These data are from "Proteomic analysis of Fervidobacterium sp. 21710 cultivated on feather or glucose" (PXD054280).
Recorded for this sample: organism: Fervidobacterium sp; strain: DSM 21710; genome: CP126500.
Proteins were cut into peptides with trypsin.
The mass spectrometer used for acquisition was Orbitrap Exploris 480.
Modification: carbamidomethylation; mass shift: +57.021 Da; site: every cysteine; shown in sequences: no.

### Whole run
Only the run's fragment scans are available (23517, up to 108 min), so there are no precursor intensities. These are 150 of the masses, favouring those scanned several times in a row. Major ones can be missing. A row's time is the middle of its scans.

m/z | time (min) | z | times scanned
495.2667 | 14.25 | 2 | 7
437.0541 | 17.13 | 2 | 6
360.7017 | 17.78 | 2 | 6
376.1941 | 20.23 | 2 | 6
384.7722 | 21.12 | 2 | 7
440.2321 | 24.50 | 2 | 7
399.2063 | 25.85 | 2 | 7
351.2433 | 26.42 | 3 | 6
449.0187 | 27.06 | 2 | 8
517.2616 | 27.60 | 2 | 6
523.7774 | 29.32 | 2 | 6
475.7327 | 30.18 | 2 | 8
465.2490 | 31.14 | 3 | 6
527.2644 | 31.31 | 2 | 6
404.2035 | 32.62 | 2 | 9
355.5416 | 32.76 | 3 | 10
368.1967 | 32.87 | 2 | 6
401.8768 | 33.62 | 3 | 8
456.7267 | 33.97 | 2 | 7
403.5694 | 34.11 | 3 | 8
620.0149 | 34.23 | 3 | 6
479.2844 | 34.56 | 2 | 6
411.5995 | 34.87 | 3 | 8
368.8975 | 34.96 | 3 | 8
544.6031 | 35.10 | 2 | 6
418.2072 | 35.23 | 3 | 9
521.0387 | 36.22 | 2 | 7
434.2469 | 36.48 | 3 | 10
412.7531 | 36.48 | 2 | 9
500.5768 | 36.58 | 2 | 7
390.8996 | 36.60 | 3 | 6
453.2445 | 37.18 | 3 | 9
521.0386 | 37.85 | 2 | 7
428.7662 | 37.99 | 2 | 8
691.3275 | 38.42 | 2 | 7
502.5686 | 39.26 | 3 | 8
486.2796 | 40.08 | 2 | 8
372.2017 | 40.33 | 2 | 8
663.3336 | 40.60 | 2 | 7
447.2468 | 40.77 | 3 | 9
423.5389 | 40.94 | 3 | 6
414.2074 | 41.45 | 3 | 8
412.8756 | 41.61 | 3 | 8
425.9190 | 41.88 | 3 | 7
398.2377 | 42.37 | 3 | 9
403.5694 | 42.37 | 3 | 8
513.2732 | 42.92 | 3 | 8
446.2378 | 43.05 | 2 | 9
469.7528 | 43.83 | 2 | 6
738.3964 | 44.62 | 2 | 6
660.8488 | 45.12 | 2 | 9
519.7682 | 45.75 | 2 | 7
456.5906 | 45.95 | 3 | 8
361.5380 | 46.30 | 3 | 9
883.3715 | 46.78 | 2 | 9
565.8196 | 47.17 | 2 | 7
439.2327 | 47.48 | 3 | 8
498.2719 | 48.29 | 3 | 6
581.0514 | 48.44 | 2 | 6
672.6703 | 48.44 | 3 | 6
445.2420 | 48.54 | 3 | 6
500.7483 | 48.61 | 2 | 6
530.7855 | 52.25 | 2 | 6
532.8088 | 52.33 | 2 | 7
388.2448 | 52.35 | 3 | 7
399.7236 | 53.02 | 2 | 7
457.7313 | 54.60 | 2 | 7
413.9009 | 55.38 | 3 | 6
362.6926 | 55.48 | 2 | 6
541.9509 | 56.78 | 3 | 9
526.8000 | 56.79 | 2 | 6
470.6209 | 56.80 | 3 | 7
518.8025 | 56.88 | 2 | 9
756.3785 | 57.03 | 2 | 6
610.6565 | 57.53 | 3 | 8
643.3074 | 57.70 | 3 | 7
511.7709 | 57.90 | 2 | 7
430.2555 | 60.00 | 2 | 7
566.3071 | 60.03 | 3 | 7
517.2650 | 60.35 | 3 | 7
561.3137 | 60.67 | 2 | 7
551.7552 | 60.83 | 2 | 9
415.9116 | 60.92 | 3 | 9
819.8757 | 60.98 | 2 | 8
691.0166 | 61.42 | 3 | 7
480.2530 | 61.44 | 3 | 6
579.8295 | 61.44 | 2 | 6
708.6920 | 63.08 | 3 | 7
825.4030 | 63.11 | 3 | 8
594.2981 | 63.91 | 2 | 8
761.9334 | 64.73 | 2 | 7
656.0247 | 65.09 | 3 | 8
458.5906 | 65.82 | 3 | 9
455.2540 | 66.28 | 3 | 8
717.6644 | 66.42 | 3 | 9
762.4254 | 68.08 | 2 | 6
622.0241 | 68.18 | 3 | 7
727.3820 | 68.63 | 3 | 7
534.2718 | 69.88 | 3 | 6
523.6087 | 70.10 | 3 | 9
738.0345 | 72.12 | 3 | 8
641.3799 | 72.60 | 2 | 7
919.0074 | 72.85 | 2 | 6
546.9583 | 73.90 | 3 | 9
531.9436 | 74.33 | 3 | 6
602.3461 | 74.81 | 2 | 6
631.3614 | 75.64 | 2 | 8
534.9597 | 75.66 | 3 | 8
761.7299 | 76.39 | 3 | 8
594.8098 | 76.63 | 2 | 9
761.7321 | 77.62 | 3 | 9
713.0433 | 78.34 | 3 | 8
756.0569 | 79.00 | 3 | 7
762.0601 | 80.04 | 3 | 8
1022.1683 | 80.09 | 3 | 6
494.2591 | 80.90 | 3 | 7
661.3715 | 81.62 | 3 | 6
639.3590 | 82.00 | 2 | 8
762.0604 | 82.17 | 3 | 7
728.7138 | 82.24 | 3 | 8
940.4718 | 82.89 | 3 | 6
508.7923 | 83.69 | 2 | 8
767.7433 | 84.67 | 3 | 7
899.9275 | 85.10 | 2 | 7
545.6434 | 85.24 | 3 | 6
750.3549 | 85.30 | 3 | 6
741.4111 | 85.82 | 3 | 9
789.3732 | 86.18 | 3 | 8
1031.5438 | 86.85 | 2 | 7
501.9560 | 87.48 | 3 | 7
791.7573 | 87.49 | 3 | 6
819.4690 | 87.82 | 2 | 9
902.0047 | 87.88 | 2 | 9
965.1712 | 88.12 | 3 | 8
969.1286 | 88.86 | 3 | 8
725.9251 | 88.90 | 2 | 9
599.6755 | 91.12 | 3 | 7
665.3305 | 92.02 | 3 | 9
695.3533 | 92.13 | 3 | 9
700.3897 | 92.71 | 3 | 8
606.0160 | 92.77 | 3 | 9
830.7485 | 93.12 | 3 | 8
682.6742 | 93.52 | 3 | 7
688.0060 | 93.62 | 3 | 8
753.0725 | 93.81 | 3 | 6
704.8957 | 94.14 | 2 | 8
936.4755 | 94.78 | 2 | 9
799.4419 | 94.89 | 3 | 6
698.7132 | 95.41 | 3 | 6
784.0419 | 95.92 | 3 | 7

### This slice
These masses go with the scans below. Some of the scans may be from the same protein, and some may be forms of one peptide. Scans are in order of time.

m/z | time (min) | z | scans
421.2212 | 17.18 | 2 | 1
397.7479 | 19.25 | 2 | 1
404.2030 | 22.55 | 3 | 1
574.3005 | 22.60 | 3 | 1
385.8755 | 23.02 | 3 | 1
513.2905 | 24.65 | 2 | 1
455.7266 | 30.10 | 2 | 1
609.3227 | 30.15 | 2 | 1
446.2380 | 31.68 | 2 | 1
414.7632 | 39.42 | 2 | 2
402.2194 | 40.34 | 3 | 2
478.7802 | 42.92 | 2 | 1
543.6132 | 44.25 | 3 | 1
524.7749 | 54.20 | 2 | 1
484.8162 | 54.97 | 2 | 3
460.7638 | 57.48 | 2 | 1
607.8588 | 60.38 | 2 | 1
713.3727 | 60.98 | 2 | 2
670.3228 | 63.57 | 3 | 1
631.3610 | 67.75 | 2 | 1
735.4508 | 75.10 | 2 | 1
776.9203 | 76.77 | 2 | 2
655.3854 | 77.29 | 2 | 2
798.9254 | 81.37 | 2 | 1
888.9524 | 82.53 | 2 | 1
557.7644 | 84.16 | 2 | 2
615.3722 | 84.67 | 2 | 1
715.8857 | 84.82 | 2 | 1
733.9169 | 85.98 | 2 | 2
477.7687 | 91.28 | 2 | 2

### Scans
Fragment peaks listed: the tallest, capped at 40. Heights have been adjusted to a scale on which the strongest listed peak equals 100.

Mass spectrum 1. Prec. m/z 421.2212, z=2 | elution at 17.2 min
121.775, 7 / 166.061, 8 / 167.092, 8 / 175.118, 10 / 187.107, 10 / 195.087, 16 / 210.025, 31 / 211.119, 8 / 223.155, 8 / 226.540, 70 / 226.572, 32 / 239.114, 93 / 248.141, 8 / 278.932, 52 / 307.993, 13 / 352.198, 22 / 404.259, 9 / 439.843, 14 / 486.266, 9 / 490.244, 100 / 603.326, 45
Ion assignments: [(175.12, "y1"), (490.24, "y4"), (603.33, "y5"), (239.11, "b2"), (352.20, "b3"), (211.12, "a2")]
Call: THIPMSR [85%]
Protein: Aspartate--tRNA ligase (aspS, A0A172T4A4, Fervidobacterium pennivorans)

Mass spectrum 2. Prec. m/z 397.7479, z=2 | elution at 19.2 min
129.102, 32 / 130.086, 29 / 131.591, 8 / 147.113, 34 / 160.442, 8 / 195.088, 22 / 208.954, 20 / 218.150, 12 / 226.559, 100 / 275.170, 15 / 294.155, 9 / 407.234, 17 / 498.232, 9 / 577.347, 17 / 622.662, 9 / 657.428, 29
Ion assignments: [(147.11, "y1"), (218.15, "y2"), (275.17, "y3"), (657.43, "y7"), (195.09, "b2"), (294.16, "b3"), (407.23, "b4"), (577.35, "b6"), (129.10, "y1-H2O"), (130.09, "y1-NH3")]
Call: HGVLLGAK [99%]
Protein: Alanine--tRNA ligase (alaS, A0A172T1Q4, Fervidobacterium pennivorans)

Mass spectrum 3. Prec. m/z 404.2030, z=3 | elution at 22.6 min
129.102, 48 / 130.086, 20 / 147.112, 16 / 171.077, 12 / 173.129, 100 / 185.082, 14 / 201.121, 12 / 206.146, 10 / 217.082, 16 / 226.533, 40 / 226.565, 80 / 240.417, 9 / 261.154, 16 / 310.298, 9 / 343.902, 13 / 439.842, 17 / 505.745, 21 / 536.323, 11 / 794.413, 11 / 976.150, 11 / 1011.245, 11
Ion assignments: [(147.11, "y1"), (261.15, "y2"), (536.32, "y4"), (794.41, "y6"), (505.75, "y8++"), (201.12, "b2"), (129.10, "y1-H2O"), (130.09, "y1-NH3"), (173.13, "a2"), (217.08, "internal-TD")]
Call: SITDEEFKNK [99%]
Protein: Formiminotransferase-cyclodeaminase (JM64_00325, A0A172T5Q4, Fervidobacterium pennivorans)

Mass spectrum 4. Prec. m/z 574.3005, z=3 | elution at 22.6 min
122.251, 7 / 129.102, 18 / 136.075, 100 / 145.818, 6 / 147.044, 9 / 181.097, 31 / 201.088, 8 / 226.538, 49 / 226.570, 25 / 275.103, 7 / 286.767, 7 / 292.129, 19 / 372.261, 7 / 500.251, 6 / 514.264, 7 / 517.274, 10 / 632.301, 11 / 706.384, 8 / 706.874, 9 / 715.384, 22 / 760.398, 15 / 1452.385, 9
Ion assignments: [(517.27, "y4"), (632.30, "y5"), (760.40, "y6"), (715.38, "y12++"), (292.13, "b2"), (129.10, "y1-H2O"), (500.25, "y4-NH3"), (706.38, "y12-H2O++"), (706.87, "y12-NH3++"), (275.10, "b2-NH3"), (201.09, "internal-AE"), (136.08, "Y immonium")]
Call: YQAELDKIKDQNQK [90%]
Protein: Molecular chaperone Skp (ENT72_00880, A0A172T345, Fervidobacterium pennivorans)

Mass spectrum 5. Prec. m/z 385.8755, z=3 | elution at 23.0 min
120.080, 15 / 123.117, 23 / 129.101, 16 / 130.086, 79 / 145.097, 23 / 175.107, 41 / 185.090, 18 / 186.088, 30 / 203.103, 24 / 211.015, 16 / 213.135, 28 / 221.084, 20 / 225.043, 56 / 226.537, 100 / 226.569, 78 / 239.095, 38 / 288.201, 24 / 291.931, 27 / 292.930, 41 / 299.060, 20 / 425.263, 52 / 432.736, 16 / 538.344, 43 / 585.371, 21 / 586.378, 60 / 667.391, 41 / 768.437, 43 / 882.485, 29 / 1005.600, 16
Ion assignments: [(288.20, "y2"), (425.26, "y3"), (213.14, "y3++"), (538.34, "y4"), (667.39, "y5"), (768.44, "y6"), (882.49, "y7"), (203.10, "b2"), (432.74, "y7-H2O++"), (185.09, "b2-H2O"), (175.11, "a2")]
Call: TTANTELHLR [99%]
Protein: DUF4382 domain-containing protein (JM64_02880, A0A172T260, Fervidobacterium pennivorans)

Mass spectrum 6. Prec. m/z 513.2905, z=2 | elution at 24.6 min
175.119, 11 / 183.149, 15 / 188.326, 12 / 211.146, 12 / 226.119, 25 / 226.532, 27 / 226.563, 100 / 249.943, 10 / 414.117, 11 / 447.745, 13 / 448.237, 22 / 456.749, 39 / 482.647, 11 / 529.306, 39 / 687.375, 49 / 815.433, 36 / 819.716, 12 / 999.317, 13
Ion assignments: [(175.12, "y1"), (529.31, "y5"), (687.38, "y7"), (815.43, "y8"), (456.75, "y9++"), (211.15, "b2"), (447.75, "y9-H2O++"), (448.24, "y9-NH3++"), (183.15, "a2"), (226.12, "internal-PQ")]
Call: LPQGTPSAVR [99%]
Protein: DegT/DnrJ/EryC1/StrS family aminotransferase (ENT72_06580, A0A172T1F3, Fervidobacterium pennivorans)

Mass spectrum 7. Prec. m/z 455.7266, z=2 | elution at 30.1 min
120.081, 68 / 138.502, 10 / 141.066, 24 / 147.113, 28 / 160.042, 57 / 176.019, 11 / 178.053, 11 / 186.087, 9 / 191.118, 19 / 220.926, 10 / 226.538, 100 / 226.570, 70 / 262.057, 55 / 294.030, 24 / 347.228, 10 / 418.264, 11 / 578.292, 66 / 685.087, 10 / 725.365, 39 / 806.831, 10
Ion assignments: [(147.11, "y1"), (347.23, "y3"), (418.26, "y4"), (578.29, "y5"), (725.37, "y6"), (186.09, "b3"), (120.08, "F immonium")]
Call: GGAFCASIK [99%]
Protein: M3 family oligoendopeptidase (ENT72_07995, A0A172T3U0, Fervidobacterium pennivorans)

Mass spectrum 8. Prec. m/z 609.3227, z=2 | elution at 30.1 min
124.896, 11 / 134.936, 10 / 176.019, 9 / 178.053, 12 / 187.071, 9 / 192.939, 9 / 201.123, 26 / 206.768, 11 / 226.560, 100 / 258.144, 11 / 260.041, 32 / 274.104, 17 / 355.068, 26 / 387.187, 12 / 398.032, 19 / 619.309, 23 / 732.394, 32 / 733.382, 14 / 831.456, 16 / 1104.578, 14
Ion assignments: [(619.31, "y6"), (732.39, "y7"), (831.46, "y8"), (201.12, "b2"), (258.14, "b3"), (387.19, "b4"), (274.10, "internal-SGE")]
Call: LSGEVLSGEAQK [90%]
Protein: Uridylate kinase (pyrH, A0A7V4NHJ5, Fervidobacterium pennivorans)

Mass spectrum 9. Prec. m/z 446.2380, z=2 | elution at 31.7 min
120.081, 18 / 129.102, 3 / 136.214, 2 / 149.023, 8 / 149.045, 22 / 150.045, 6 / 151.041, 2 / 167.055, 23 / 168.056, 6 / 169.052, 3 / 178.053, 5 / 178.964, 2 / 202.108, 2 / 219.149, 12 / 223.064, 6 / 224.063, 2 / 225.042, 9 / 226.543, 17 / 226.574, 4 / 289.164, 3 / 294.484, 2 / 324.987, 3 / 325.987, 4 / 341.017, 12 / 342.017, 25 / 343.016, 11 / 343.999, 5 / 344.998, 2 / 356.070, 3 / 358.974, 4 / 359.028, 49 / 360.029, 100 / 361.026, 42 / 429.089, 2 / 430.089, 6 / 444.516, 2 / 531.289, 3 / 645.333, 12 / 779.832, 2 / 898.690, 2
Ion assignments: [(289.16, "y2"), (531.29, "y4"), (645.33, "y5"), (219.15, "a2"), (120.08, "F immonium")]
Call: FVNLENR [90%]
Protein: Pyridine nucleotide-disulfide oxidoreductase (JM64_02095, A0A172T1T4, Fervidobacterium pennivorans)

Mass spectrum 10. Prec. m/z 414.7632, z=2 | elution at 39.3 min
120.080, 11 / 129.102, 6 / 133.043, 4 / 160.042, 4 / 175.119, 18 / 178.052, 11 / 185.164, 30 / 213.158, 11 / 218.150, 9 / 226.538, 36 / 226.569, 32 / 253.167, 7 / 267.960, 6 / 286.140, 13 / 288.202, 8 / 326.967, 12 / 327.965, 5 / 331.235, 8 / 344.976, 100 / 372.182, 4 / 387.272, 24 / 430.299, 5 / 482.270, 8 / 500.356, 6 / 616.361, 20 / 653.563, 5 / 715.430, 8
Ion assignments: [(218.15, "y2"), (331.24, "y3"), (430.30, "y4"), (616.36, "y6"), (715.43, "y7"), (213.16, "b2"), (129.10, "y1-H2O"), (185.16, "a2"), (286.14, "internal-VAD")]
Call: IVADVLAK [99%]
Protein: Aspartate--tRNA ligase (aspS, A0A172T4A4, Fervidobacterium pennivorans)

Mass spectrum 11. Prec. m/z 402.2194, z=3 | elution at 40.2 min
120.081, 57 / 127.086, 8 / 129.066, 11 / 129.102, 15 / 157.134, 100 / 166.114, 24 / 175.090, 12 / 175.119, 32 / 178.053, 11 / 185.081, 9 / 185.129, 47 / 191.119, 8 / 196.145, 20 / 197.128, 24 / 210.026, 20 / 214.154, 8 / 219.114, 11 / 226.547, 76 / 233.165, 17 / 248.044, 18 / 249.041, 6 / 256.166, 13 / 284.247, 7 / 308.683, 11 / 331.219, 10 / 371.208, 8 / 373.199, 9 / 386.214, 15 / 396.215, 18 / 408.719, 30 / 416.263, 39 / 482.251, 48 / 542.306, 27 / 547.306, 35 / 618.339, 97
Ion assignments: [(175.12, "y1"), (331.22, "y2"), (166.11, "y2++"), (308.68, "y5++"), (373.20, "y6++"), (408.72, "y7++"), (482.25, "y8++"), (371.21, "b3-H2O"), (214.15, "a2"), (396.22, "precursor-H2O+++"), (120.08, "F immonium")]
Call: QIFAELGDRR [99%]
Protein: Large ribosomal subunit protein bL17 (rplQ, A0A172T177, Fervidobacterium pennivorans)

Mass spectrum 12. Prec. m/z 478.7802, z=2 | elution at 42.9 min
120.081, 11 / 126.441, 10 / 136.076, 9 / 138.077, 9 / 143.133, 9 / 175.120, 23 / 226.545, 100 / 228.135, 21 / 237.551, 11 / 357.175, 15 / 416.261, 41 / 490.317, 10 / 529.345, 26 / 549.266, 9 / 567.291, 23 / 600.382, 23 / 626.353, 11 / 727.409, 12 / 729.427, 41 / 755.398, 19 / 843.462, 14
Ion assignments: [(175.12, "y1"), (416.26, "y4"), (529.35, "y5"), (600.38, "y6"), (729.43, "y7"), (843.46, "y8"), (228.14, "b2"), (357.18, "b3")]
Call: LNEALGALR [99%]
Protein: Aspartate--tRNA ligase (aspS, A0A172T4A4, Fervidobacterium pennivorans)

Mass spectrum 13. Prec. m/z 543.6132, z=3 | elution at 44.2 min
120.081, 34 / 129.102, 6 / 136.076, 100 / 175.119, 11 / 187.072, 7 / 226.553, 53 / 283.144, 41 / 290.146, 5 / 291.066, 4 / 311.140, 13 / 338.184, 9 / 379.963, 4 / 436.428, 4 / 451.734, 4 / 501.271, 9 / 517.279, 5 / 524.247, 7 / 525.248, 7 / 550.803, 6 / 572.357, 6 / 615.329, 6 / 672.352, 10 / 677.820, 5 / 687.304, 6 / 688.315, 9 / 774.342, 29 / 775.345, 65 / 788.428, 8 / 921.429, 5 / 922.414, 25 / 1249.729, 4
Ion assignments: [(175.12, "y1"), (290.15, "y2"), (451.73, "y7++"), (501.27, "y8++"), (550.80, "y9++"), (615.33, "y10++"), (672.35, "y11++"), (187.07, "b2")]
Call: EGVNEVVLVERDDR [90%]
Protein: Pyridine nucleotide-disulfide oxidoreductase (JM64_02095, A0A172T1T4, Fervidobacterium pennivorans)

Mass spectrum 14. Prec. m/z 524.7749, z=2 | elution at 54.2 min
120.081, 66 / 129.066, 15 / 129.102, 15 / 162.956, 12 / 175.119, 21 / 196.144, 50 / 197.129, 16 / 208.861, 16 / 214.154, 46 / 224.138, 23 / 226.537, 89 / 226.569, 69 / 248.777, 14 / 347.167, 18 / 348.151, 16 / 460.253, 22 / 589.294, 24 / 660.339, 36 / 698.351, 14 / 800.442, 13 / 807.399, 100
Ion assignments: [(175.12, "y1"), (347.17, "y3"), (660.34, "y6"), (807.40, "y7"), (460.25, "b4"), (589.29, "b5"), (224.14, "b2-H2O"), (214.15, "a2"), (120.08, "F immonium")]
Call: QIFAELGDR [99%]
Protein: Large ribosomal subunit protein bL17 (rplQ, A0A172T177, Fervidobacterium pennivorans)

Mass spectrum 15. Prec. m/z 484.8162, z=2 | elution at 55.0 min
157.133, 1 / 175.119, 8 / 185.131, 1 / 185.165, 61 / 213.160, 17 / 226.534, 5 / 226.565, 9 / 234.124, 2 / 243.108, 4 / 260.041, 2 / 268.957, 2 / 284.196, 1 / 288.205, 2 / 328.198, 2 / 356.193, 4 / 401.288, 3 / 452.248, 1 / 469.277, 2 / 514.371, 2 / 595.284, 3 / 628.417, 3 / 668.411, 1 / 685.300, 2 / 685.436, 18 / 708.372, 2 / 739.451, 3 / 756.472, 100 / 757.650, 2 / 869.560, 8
Ion assignments: [(175.12, "y1"), (288.21, "y2"), (401.29, "y3"), (514.37, "y4"), (628.42, "y5"), (685.44, "y6"), (756.47, "y7"), (869.56, "y8"), (213.16, "b2"), (284.20, "b3"), (668.41, "y6-NH3"), (739.45, "y7-NH3"), (185.17, "a2"), (243.11, "internal-AGN"), (356.19, "internal-IAGN")]
Call: VIAGNIILR [99%]
Protein: Large ribosomal subunit protein bL27 (ENT72_05090, A0A172T1I8, Fervidobacterium pennivorans)

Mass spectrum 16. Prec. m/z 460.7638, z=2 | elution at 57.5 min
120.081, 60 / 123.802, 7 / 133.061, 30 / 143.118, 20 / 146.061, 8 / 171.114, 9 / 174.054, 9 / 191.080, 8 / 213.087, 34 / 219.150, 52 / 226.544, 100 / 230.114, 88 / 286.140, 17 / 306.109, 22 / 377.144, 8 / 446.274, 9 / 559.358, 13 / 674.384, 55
Ion assignments: [(446.27, "y4"), (559.36, "y5"), (674.38, "y6"), (219.15, "a2"), (120.08, "F immonium")]
Call: FVDLSIAR [90%]
Protein: M3 family oligoendopeptidase (ENT72_07995, A0A172T3U0, Fervidobacterium pennivorans)

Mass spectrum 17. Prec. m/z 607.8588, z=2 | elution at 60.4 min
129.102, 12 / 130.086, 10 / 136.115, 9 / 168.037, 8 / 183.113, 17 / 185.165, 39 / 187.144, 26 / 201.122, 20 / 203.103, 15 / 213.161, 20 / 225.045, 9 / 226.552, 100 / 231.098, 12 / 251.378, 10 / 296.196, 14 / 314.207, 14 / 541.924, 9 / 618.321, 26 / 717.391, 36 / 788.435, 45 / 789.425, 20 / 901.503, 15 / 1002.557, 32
Ion assignments: [(618.32, "y6"), (717.39, "y7"), (788.44, "y8"), (901.50, "y9"), (1002.56, "y10"), (213.16, "b2"), (314.21, "b3"), (296.20, "b3-H2O"), (185.17, "a2"), (183.11, "internal-VT-H2O"), (201.12, "internal-VT")]
Call: LVTIAVGADSIR [90%]
Protein: Aspartate--tRNA ligase (aspS, A0A172T4A4, Fervidobacterium pennivorans)

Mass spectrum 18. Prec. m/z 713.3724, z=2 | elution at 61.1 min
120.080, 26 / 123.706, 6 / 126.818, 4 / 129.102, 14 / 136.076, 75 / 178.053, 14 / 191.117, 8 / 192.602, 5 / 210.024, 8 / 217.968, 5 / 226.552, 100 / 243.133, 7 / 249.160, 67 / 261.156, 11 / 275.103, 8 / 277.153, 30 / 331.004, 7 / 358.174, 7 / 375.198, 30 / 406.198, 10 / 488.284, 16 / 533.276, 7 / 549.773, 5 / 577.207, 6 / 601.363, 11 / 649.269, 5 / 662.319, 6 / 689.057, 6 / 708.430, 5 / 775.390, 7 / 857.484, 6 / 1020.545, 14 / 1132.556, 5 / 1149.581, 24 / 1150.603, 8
Ion assignments: [(261.16, "y2"), (375.20, "y3"), (488.28, "y4"), (601.36, "y5"), (857.48, "y7"), (1020.55, "y8"), (1149.58, "y9"), (277.15, "b2"), (406.20, "b3"), (129.10, "y1-H2O"), (358.17, "y3-NH3"), (1132.56, "y9-NH3"), (249.16, "a2"), (243.13, "internal-LE"), (136.08, "Y immonium")]
Call: YLEYQQLINNK [99%]
Protein: Molecular chaperone Skp (ENT72_00880, A0A172T345, Fervidobacterium pennivorans)

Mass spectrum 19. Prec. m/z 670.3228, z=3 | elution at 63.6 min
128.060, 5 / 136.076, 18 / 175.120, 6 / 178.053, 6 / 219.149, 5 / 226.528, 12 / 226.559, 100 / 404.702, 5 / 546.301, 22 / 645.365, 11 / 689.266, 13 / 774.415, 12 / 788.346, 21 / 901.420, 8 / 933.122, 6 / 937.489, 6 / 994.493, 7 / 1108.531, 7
Ion assignments: [(175.12, "y1"), (546.30, "y6"), (645.37, "y7"), (774.42, "y8"), (937.49, "y9"), (994.49, "y10"), (1108.53, "y11"), (689.27, "b6"), (788.35, "b7"), (901.42, "b8"), (136.08, "Y immonium")]
Call: AHAYDMVINGYEVGGGSIR [99%]
Protein: Aspartate--tRNA ligase (aspS, A0A172T4A4, Fervidobacterium pennivorans)

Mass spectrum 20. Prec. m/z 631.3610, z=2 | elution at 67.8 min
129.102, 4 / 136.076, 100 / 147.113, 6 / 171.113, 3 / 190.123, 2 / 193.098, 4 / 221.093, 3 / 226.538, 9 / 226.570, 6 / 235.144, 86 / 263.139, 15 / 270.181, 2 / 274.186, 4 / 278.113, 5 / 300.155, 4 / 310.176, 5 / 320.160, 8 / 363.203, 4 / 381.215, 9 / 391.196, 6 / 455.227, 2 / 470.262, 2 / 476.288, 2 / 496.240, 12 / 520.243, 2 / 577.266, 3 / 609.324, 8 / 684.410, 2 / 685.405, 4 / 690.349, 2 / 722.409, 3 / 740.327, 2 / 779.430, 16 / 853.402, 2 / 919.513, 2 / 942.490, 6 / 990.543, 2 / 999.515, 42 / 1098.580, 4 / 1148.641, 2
Ion assignments: [(147.11, "y1"), (1148.64, "y10"), (171.11, "b2"), (300.16, "b3"), (577.27, "b5"), (129.10, "y1-H2O"), (1098.58, "b10-NH3"), (136.08, "Y immonium")]
Call: IGEYNVVINLK [99%]
Protein: Formiminotransferase-cyclodeaminase (JM64_00325, A0A172T5Q4, Fervidobacterium pennivorans)
Looks chimeric with: YVGYGLIDAYK, 2+, precursor 631.33. Ions: b2 263.14, y2 310.18, b3 320.16, y3 381.22, y4 496.24, y5 609.32, y6 722.41, y7 779.43, y8 942.49, y9 999.52

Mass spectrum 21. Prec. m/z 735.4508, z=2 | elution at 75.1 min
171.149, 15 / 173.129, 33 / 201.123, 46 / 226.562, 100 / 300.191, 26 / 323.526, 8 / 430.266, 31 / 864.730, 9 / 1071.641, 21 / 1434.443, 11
Ion assignments: [(430.27, "y4"), (1071.64, "y10"), (201.12, "b2"), (300.19, "b3"), (173.13, "a2")]
Call: TVVVSQIVTLPSVK [90%]
Protein: Uridylate kinase (pyrH, A0A7V4NHJ5, Fervidobacterium pennivorans)

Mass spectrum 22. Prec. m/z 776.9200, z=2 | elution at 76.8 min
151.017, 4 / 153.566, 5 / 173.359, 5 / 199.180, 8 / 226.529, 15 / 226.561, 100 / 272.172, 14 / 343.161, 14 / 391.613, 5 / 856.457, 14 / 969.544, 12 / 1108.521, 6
Ion assignments: [(272.17, "y2"), (856.46, "y8"), (969.54, "y9"), (343.16, "b3")]
Call: INDLQLGDIEGIPR [90%]
Protein: Hydroxylamine reductase (hcp, A0A7V4KEE4, Fervidobacterium pennivorans)

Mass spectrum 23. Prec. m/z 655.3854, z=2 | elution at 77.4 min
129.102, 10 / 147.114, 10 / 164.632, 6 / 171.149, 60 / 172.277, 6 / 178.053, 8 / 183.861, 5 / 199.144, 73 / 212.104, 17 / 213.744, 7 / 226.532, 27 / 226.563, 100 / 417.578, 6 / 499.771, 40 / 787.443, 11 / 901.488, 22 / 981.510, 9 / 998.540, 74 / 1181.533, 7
Ion assignments: [(147.11, "y1"), (787.44, "y6"), (901.49, "y7"), (998.54, "y8"), (499.77, "y8++"), (199.14, "b2"), (129.10, "y1-H2O"), (981.51, "y8-NH3"), (171.15, "a2"), (212.10, "internal-PN")]
Call: VVIPNLNWQVK [99%]
Protein: a variant or close relative of DUF4382 domain-containing protein (JM64_02880, A0A172T260, Fervidobacterium pennivorans)

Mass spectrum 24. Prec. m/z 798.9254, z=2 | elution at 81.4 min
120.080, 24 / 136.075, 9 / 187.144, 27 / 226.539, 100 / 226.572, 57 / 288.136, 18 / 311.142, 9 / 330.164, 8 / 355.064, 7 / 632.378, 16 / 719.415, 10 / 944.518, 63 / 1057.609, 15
Ion assignments: [(632.38, "y5"), (719.42, "y6"), (944.52, "y8"), (1057.61, "y9"), (288.14, "b3-H2O"), (120.08, "F immonium"), (136.08, "Y immonium")]
Call: GTFYALPQSPQLFK [90%]
Protein: Aspartate--tRNA ligase (aspS, A0A172T4A4, Fervidobacterium pennivorans)

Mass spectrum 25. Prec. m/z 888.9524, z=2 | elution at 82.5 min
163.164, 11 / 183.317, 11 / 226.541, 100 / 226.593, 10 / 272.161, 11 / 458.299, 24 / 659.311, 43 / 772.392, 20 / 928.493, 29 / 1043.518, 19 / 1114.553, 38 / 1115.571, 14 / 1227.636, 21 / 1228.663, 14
Ion assignments: [(659.31, "y6"), (772.39, "y7"), (928.49, "y9"), (1043.52, "y10"), (1114.55, "y11"), (1227.64, "y12"), (272.16, "b3")]
Call: AVTFMIADGVLPSNEGR [90%]
Protein: Alanine--tRNA ligase (alaS, A0A172T1Q4, Fervidobacterium pennivorans)

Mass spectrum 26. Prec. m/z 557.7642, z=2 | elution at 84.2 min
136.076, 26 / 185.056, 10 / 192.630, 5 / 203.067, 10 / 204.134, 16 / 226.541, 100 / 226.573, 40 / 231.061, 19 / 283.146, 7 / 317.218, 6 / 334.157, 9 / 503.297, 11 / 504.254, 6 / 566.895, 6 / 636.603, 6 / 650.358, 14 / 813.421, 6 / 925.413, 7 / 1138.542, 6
Ion assignments: [(204.13, "y2"), (317.22, "y3"), (503.30, "y4"), (650.36, "y5"), (813.42, "y6"), (231.06, "b2"), (203.07, "a2"), (136.08, "Y immonium")]
Call: DDAYFWLGK [99%]
Protein: DUF4382 domain-containing protein (JM64_02880, A0A172T260, Fervidobacterium pennivorans)

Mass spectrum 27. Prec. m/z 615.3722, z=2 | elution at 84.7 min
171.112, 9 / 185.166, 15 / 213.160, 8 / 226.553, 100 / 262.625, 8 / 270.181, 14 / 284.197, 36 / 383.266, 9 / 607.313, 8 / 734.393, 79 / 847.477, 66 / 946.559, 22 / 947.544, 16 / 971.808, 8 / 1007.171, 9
Ion assignments: [(734.39, "y7"), (847.48, "y8"), (946.56, "y9"), (171.11, "b2"), (284.20, "b3"), (383.27, "b4"), (185.17, "internal-IV-CO"), (213.16, "internal-IV"), (270.18, "internal-GIV")]
Call: LGIVIGAGNLFR [90%]
Protein: Uridylate kinase (pyrH, A0A7V4NHJ5, Fervidobacterium pennivorans)

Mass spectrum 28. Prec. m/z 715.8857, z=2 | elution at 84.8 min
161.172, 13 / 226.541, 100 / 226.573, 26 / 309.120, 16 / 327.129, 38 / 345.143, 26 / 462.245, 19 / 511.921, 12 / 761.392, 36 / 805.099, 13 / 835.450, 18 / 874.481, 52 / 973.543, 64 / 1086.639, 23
Ion assignments: [(462.25, "y3"), (761.39, "y6"), (874.48, "y7"), (973.54, "y8"), (1086.64, "y9"), (345.14, "b3"), (327.13, "b3-H2O")]
Call: ESQIVLAIDWTR [90%]
Protein: DUF4382 domain-containing protein (JM64_02880, A0A172T260, Fervidobacterium pennivorans)

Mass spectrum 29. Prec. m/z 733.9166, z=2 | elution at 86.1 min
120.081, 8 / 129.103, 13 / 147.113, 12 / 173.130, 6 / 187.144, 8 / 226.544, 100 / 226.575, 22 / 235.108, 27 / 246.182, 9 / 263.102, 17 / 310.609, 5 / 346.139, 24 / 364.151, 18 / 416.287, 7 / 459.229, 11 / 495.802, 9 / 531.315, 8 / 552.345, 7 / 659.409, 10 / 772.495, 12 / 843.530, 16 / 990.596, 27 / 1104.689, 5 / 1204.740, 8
Ion assignments: [(147.11, "y1"), (246.18, "y2"), (416.29, "y4"), (531.32, "y5"), (659.41, "y6"), (772.50, "y7"), (843.53, "y8"), (990.60, "y9"), (495.80, "y9++"), (552.35, "y10++"), (1204.74, "y11"), (263.10, "b2"), (364.15, "b3"), (129.10, "y1-H2O"), (346.14, "b3-H2O"), (459.23, "b4-H2O"), (235.11, "a2"), (120.08, "F immonium")]
Call: DFTLFALKDGIVK [99%]
Protein: Large ribosomal subunit protein bL27 (ENT72_05090, A0A172T1I8, Fervidobacterium pennivorans)

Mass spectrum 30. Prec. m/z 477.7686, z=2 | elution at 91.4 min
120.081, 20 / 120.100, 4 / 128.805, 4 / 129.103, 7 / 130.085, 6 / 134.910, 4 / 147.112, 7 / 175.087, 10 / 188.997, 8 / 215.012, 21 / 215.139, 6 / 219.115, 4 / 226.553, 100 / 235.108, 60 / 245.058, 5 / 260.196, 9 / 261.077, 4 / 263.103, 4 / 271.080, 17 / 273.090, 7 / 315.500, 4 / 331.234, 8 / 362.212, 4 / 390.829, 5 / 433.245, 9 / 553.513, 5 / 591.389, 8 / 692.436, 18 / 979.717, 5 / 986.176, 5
Compared with scan 29, this peptide measures about 512.30 Da lighter. Shared peaks include scan 29's b2 and y1. Shifted by that mass: scan 29's y7 to 260.20 (y2 here), y8 to 331.23 (y3 here), y11 to 692.44 (y6 here).
Ion assignments: [(147.11, "y1"), (260.20, "y2"), (331.23, "y3"), (591.39, "y5"), (692.44, "y6"), (263.10, "b2"), (129.10, "y1-H2O"), (130.09, "y1-NH3"), (235.11, "a2"), (433.25, "internal-TLFA"), (120.08, "F immonium")]
Call: DFTLFALK [98%]
Protein: Large ribosomal subunit protein bL27 (ENT72_05090, A0A172T1I8, Fervidobacterium pennivorans)

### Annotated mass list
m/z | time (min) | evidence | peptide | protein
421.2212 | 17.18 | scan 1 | THIPMSR | aspS
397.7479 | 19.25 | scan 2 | HGVLLGAK | alaS
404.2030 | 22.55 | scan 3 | SITDEEFKNK | Formiminotransferase-cyclodeaminase (A0A172T5Q4)
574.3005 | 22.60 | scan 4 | YQAELDKIKDQNQK | Molecular chaperone Skp (A0A172T345)
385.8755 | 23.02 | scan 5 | TTANTELHLR | DUF4382 domain-containing protein (A0A172T260)
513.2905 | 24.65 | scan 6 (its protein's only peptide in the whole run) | LPQGTPSAVR | DegT/DnrJ/EryC1/StrS family aminotransferase (A0A172T1F3) (rests on one peptide)
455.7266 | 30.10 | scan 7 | GGAFCASIK | M3 family oligoendopeptidase (A0A172T3U0)
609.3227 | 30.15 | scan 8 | LSGEVLSGEAQK | pyrH
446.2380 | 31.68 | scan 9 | FVNLENR | Pyridine nucleotide-disulfide oxidoreductase (A0A172T1T4)
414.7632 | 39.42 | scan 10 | IVADVLAK | aspS
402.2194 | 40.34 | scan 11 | QIFAELGDRR | rplQ
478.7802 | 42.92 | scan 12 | LNEALGALR | aspS
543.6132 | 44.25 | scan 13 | EGVNEVVLVERDDR | Pyridine nucleotide-disulfide oxidoreductase (A0A172T1T4)
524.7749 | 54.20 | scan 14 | QIFAELGDR | rplQ
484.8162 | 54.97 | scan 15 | VIAGNIILR | Large ribosomal subunit protein bL27 (A0A172T1I8)
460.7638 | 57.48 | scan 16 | FVDLSIAR | M3 family oligoendopeptidase (A0A172T3U0)
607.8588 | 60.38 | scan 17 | LVTIAVGADSIR | aspS
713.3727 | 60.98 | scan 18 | YLEYQQLINNK | Molecular chaperone Skp (A0A172T345)
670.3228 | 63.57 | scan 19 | AHAYDMVINGYEVGGGSIR | aspS
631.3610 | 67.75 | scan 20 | IGEYNVVINLK | Formiminotransferase-cyclodeaminase (A0A172T5Q4)
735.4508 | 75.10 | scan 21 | TVVVSQIVTLPSVK | pyrH
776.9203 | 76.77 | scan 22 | INDLQLGDIEGIPR | hcp
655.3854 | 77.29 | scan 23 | VVIPNLNWQVK | a variant or close relative of DUF4382 domain-containing protein (A0A172T260)
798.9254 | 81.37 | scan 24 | GTFYALPQSPQLFK | aspS
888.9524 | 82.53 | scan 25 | AVTFMIADGVLPSNEGR | alaS
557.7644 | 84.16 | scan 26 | DDAYFWLGK | DUF4382 domain-containing protein (A0A172T260)
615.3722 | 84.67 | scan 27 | LGIVIGAGNLFR | pyrH
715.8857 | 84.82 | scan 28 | ESQIVLAIDWTR | DUF4382 domain-containing protein (A0A172T260)
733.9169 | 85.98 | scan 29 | DFTLFALKDGIVK | Large ribosomal subunit protein bL27 (A0A172T1I8)
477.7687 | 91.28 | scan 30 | DFTLFALK | Large ribosomal subunit protein bL27 (A0A172T1I8)

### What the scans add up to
- Scans 1, 10, 12, 17, 19 and 24: 6 peptides of Aspartate--tRNA ligase (aspS, A0A172T4A4, Fervidobacterium pennivorans). These scans cover residues 184-197, 305-312, 321-327, 393-401, 460-478 and 527-538 of its 573 residues.
- Scans 2 and 25: 2 peptides of Alanine--tRNA ligase (alaS, A0A172T1Q4, Fervidobacterium pennivorans). These scans cover residues 283-299 and 313-320 of its 867 residues.
- Scans 3 and 20: 2 peptides of Formiminotransferase-cyclodeaminase (JM64_00325, A0A172T5Q4, Fervidobacterium pennivorans). These scans cover residues 157-177 of its 208 residues.
- Scans 4 and 18: 2 peptides of Molecular chaperone Skp (ENT72_00880, A0A172T345, Fervidobacterium pennivorans). These scans cover residues 61-74 and 78-88 of its 144 residues.
- Scans 5, 23, 26 and 28: 4 peptides of DUF4382 domain-containing protein (JM64_02880, A0A172T260, Fervidobacterium pennivorans) or of its close relatives.
- Scans 7 and 16: 2 peptides of M3 family oligoendopeptidase (ENT72_07995, A0A172T3U0, Fervidobacterium pennivorans). These scans cover residues 94-101 and 348-356 of its 585 residues.
- Scans 8, 21 and 27: 3 peptides of Uridylate kinase (pyrH, A0A7V4NHJ5, Fervidobacterium pennivorans). These scans cover residues 9-20, 44-55 and 93-106 of its 234 residues.
- Scans 9 and 13: 2 peptides of Pyridine nucleotide-disulfide oxidoreductase (JM64_02095, A0A172T1T4, Fervidobacterium pennivorans). These scans cover residues 27-40 and 148-154 of its 412 residues.
- Scans 11 and 14: 2 peptides of Large ribosomal subunit protein bL17 (rplQ, A0A172T177, Fervidobacterium pennivorans). These scans cover residues 75-84 of its 128 residues.
- Scans 15, 29 and 30: 3 peptides of Large ribosomal subunit protein bL27 (ENT72_05090, A0A172T1I8, Fervidobacterium pennivorans). These scans cover residues 36-44 and 61-73 of its 89 residues.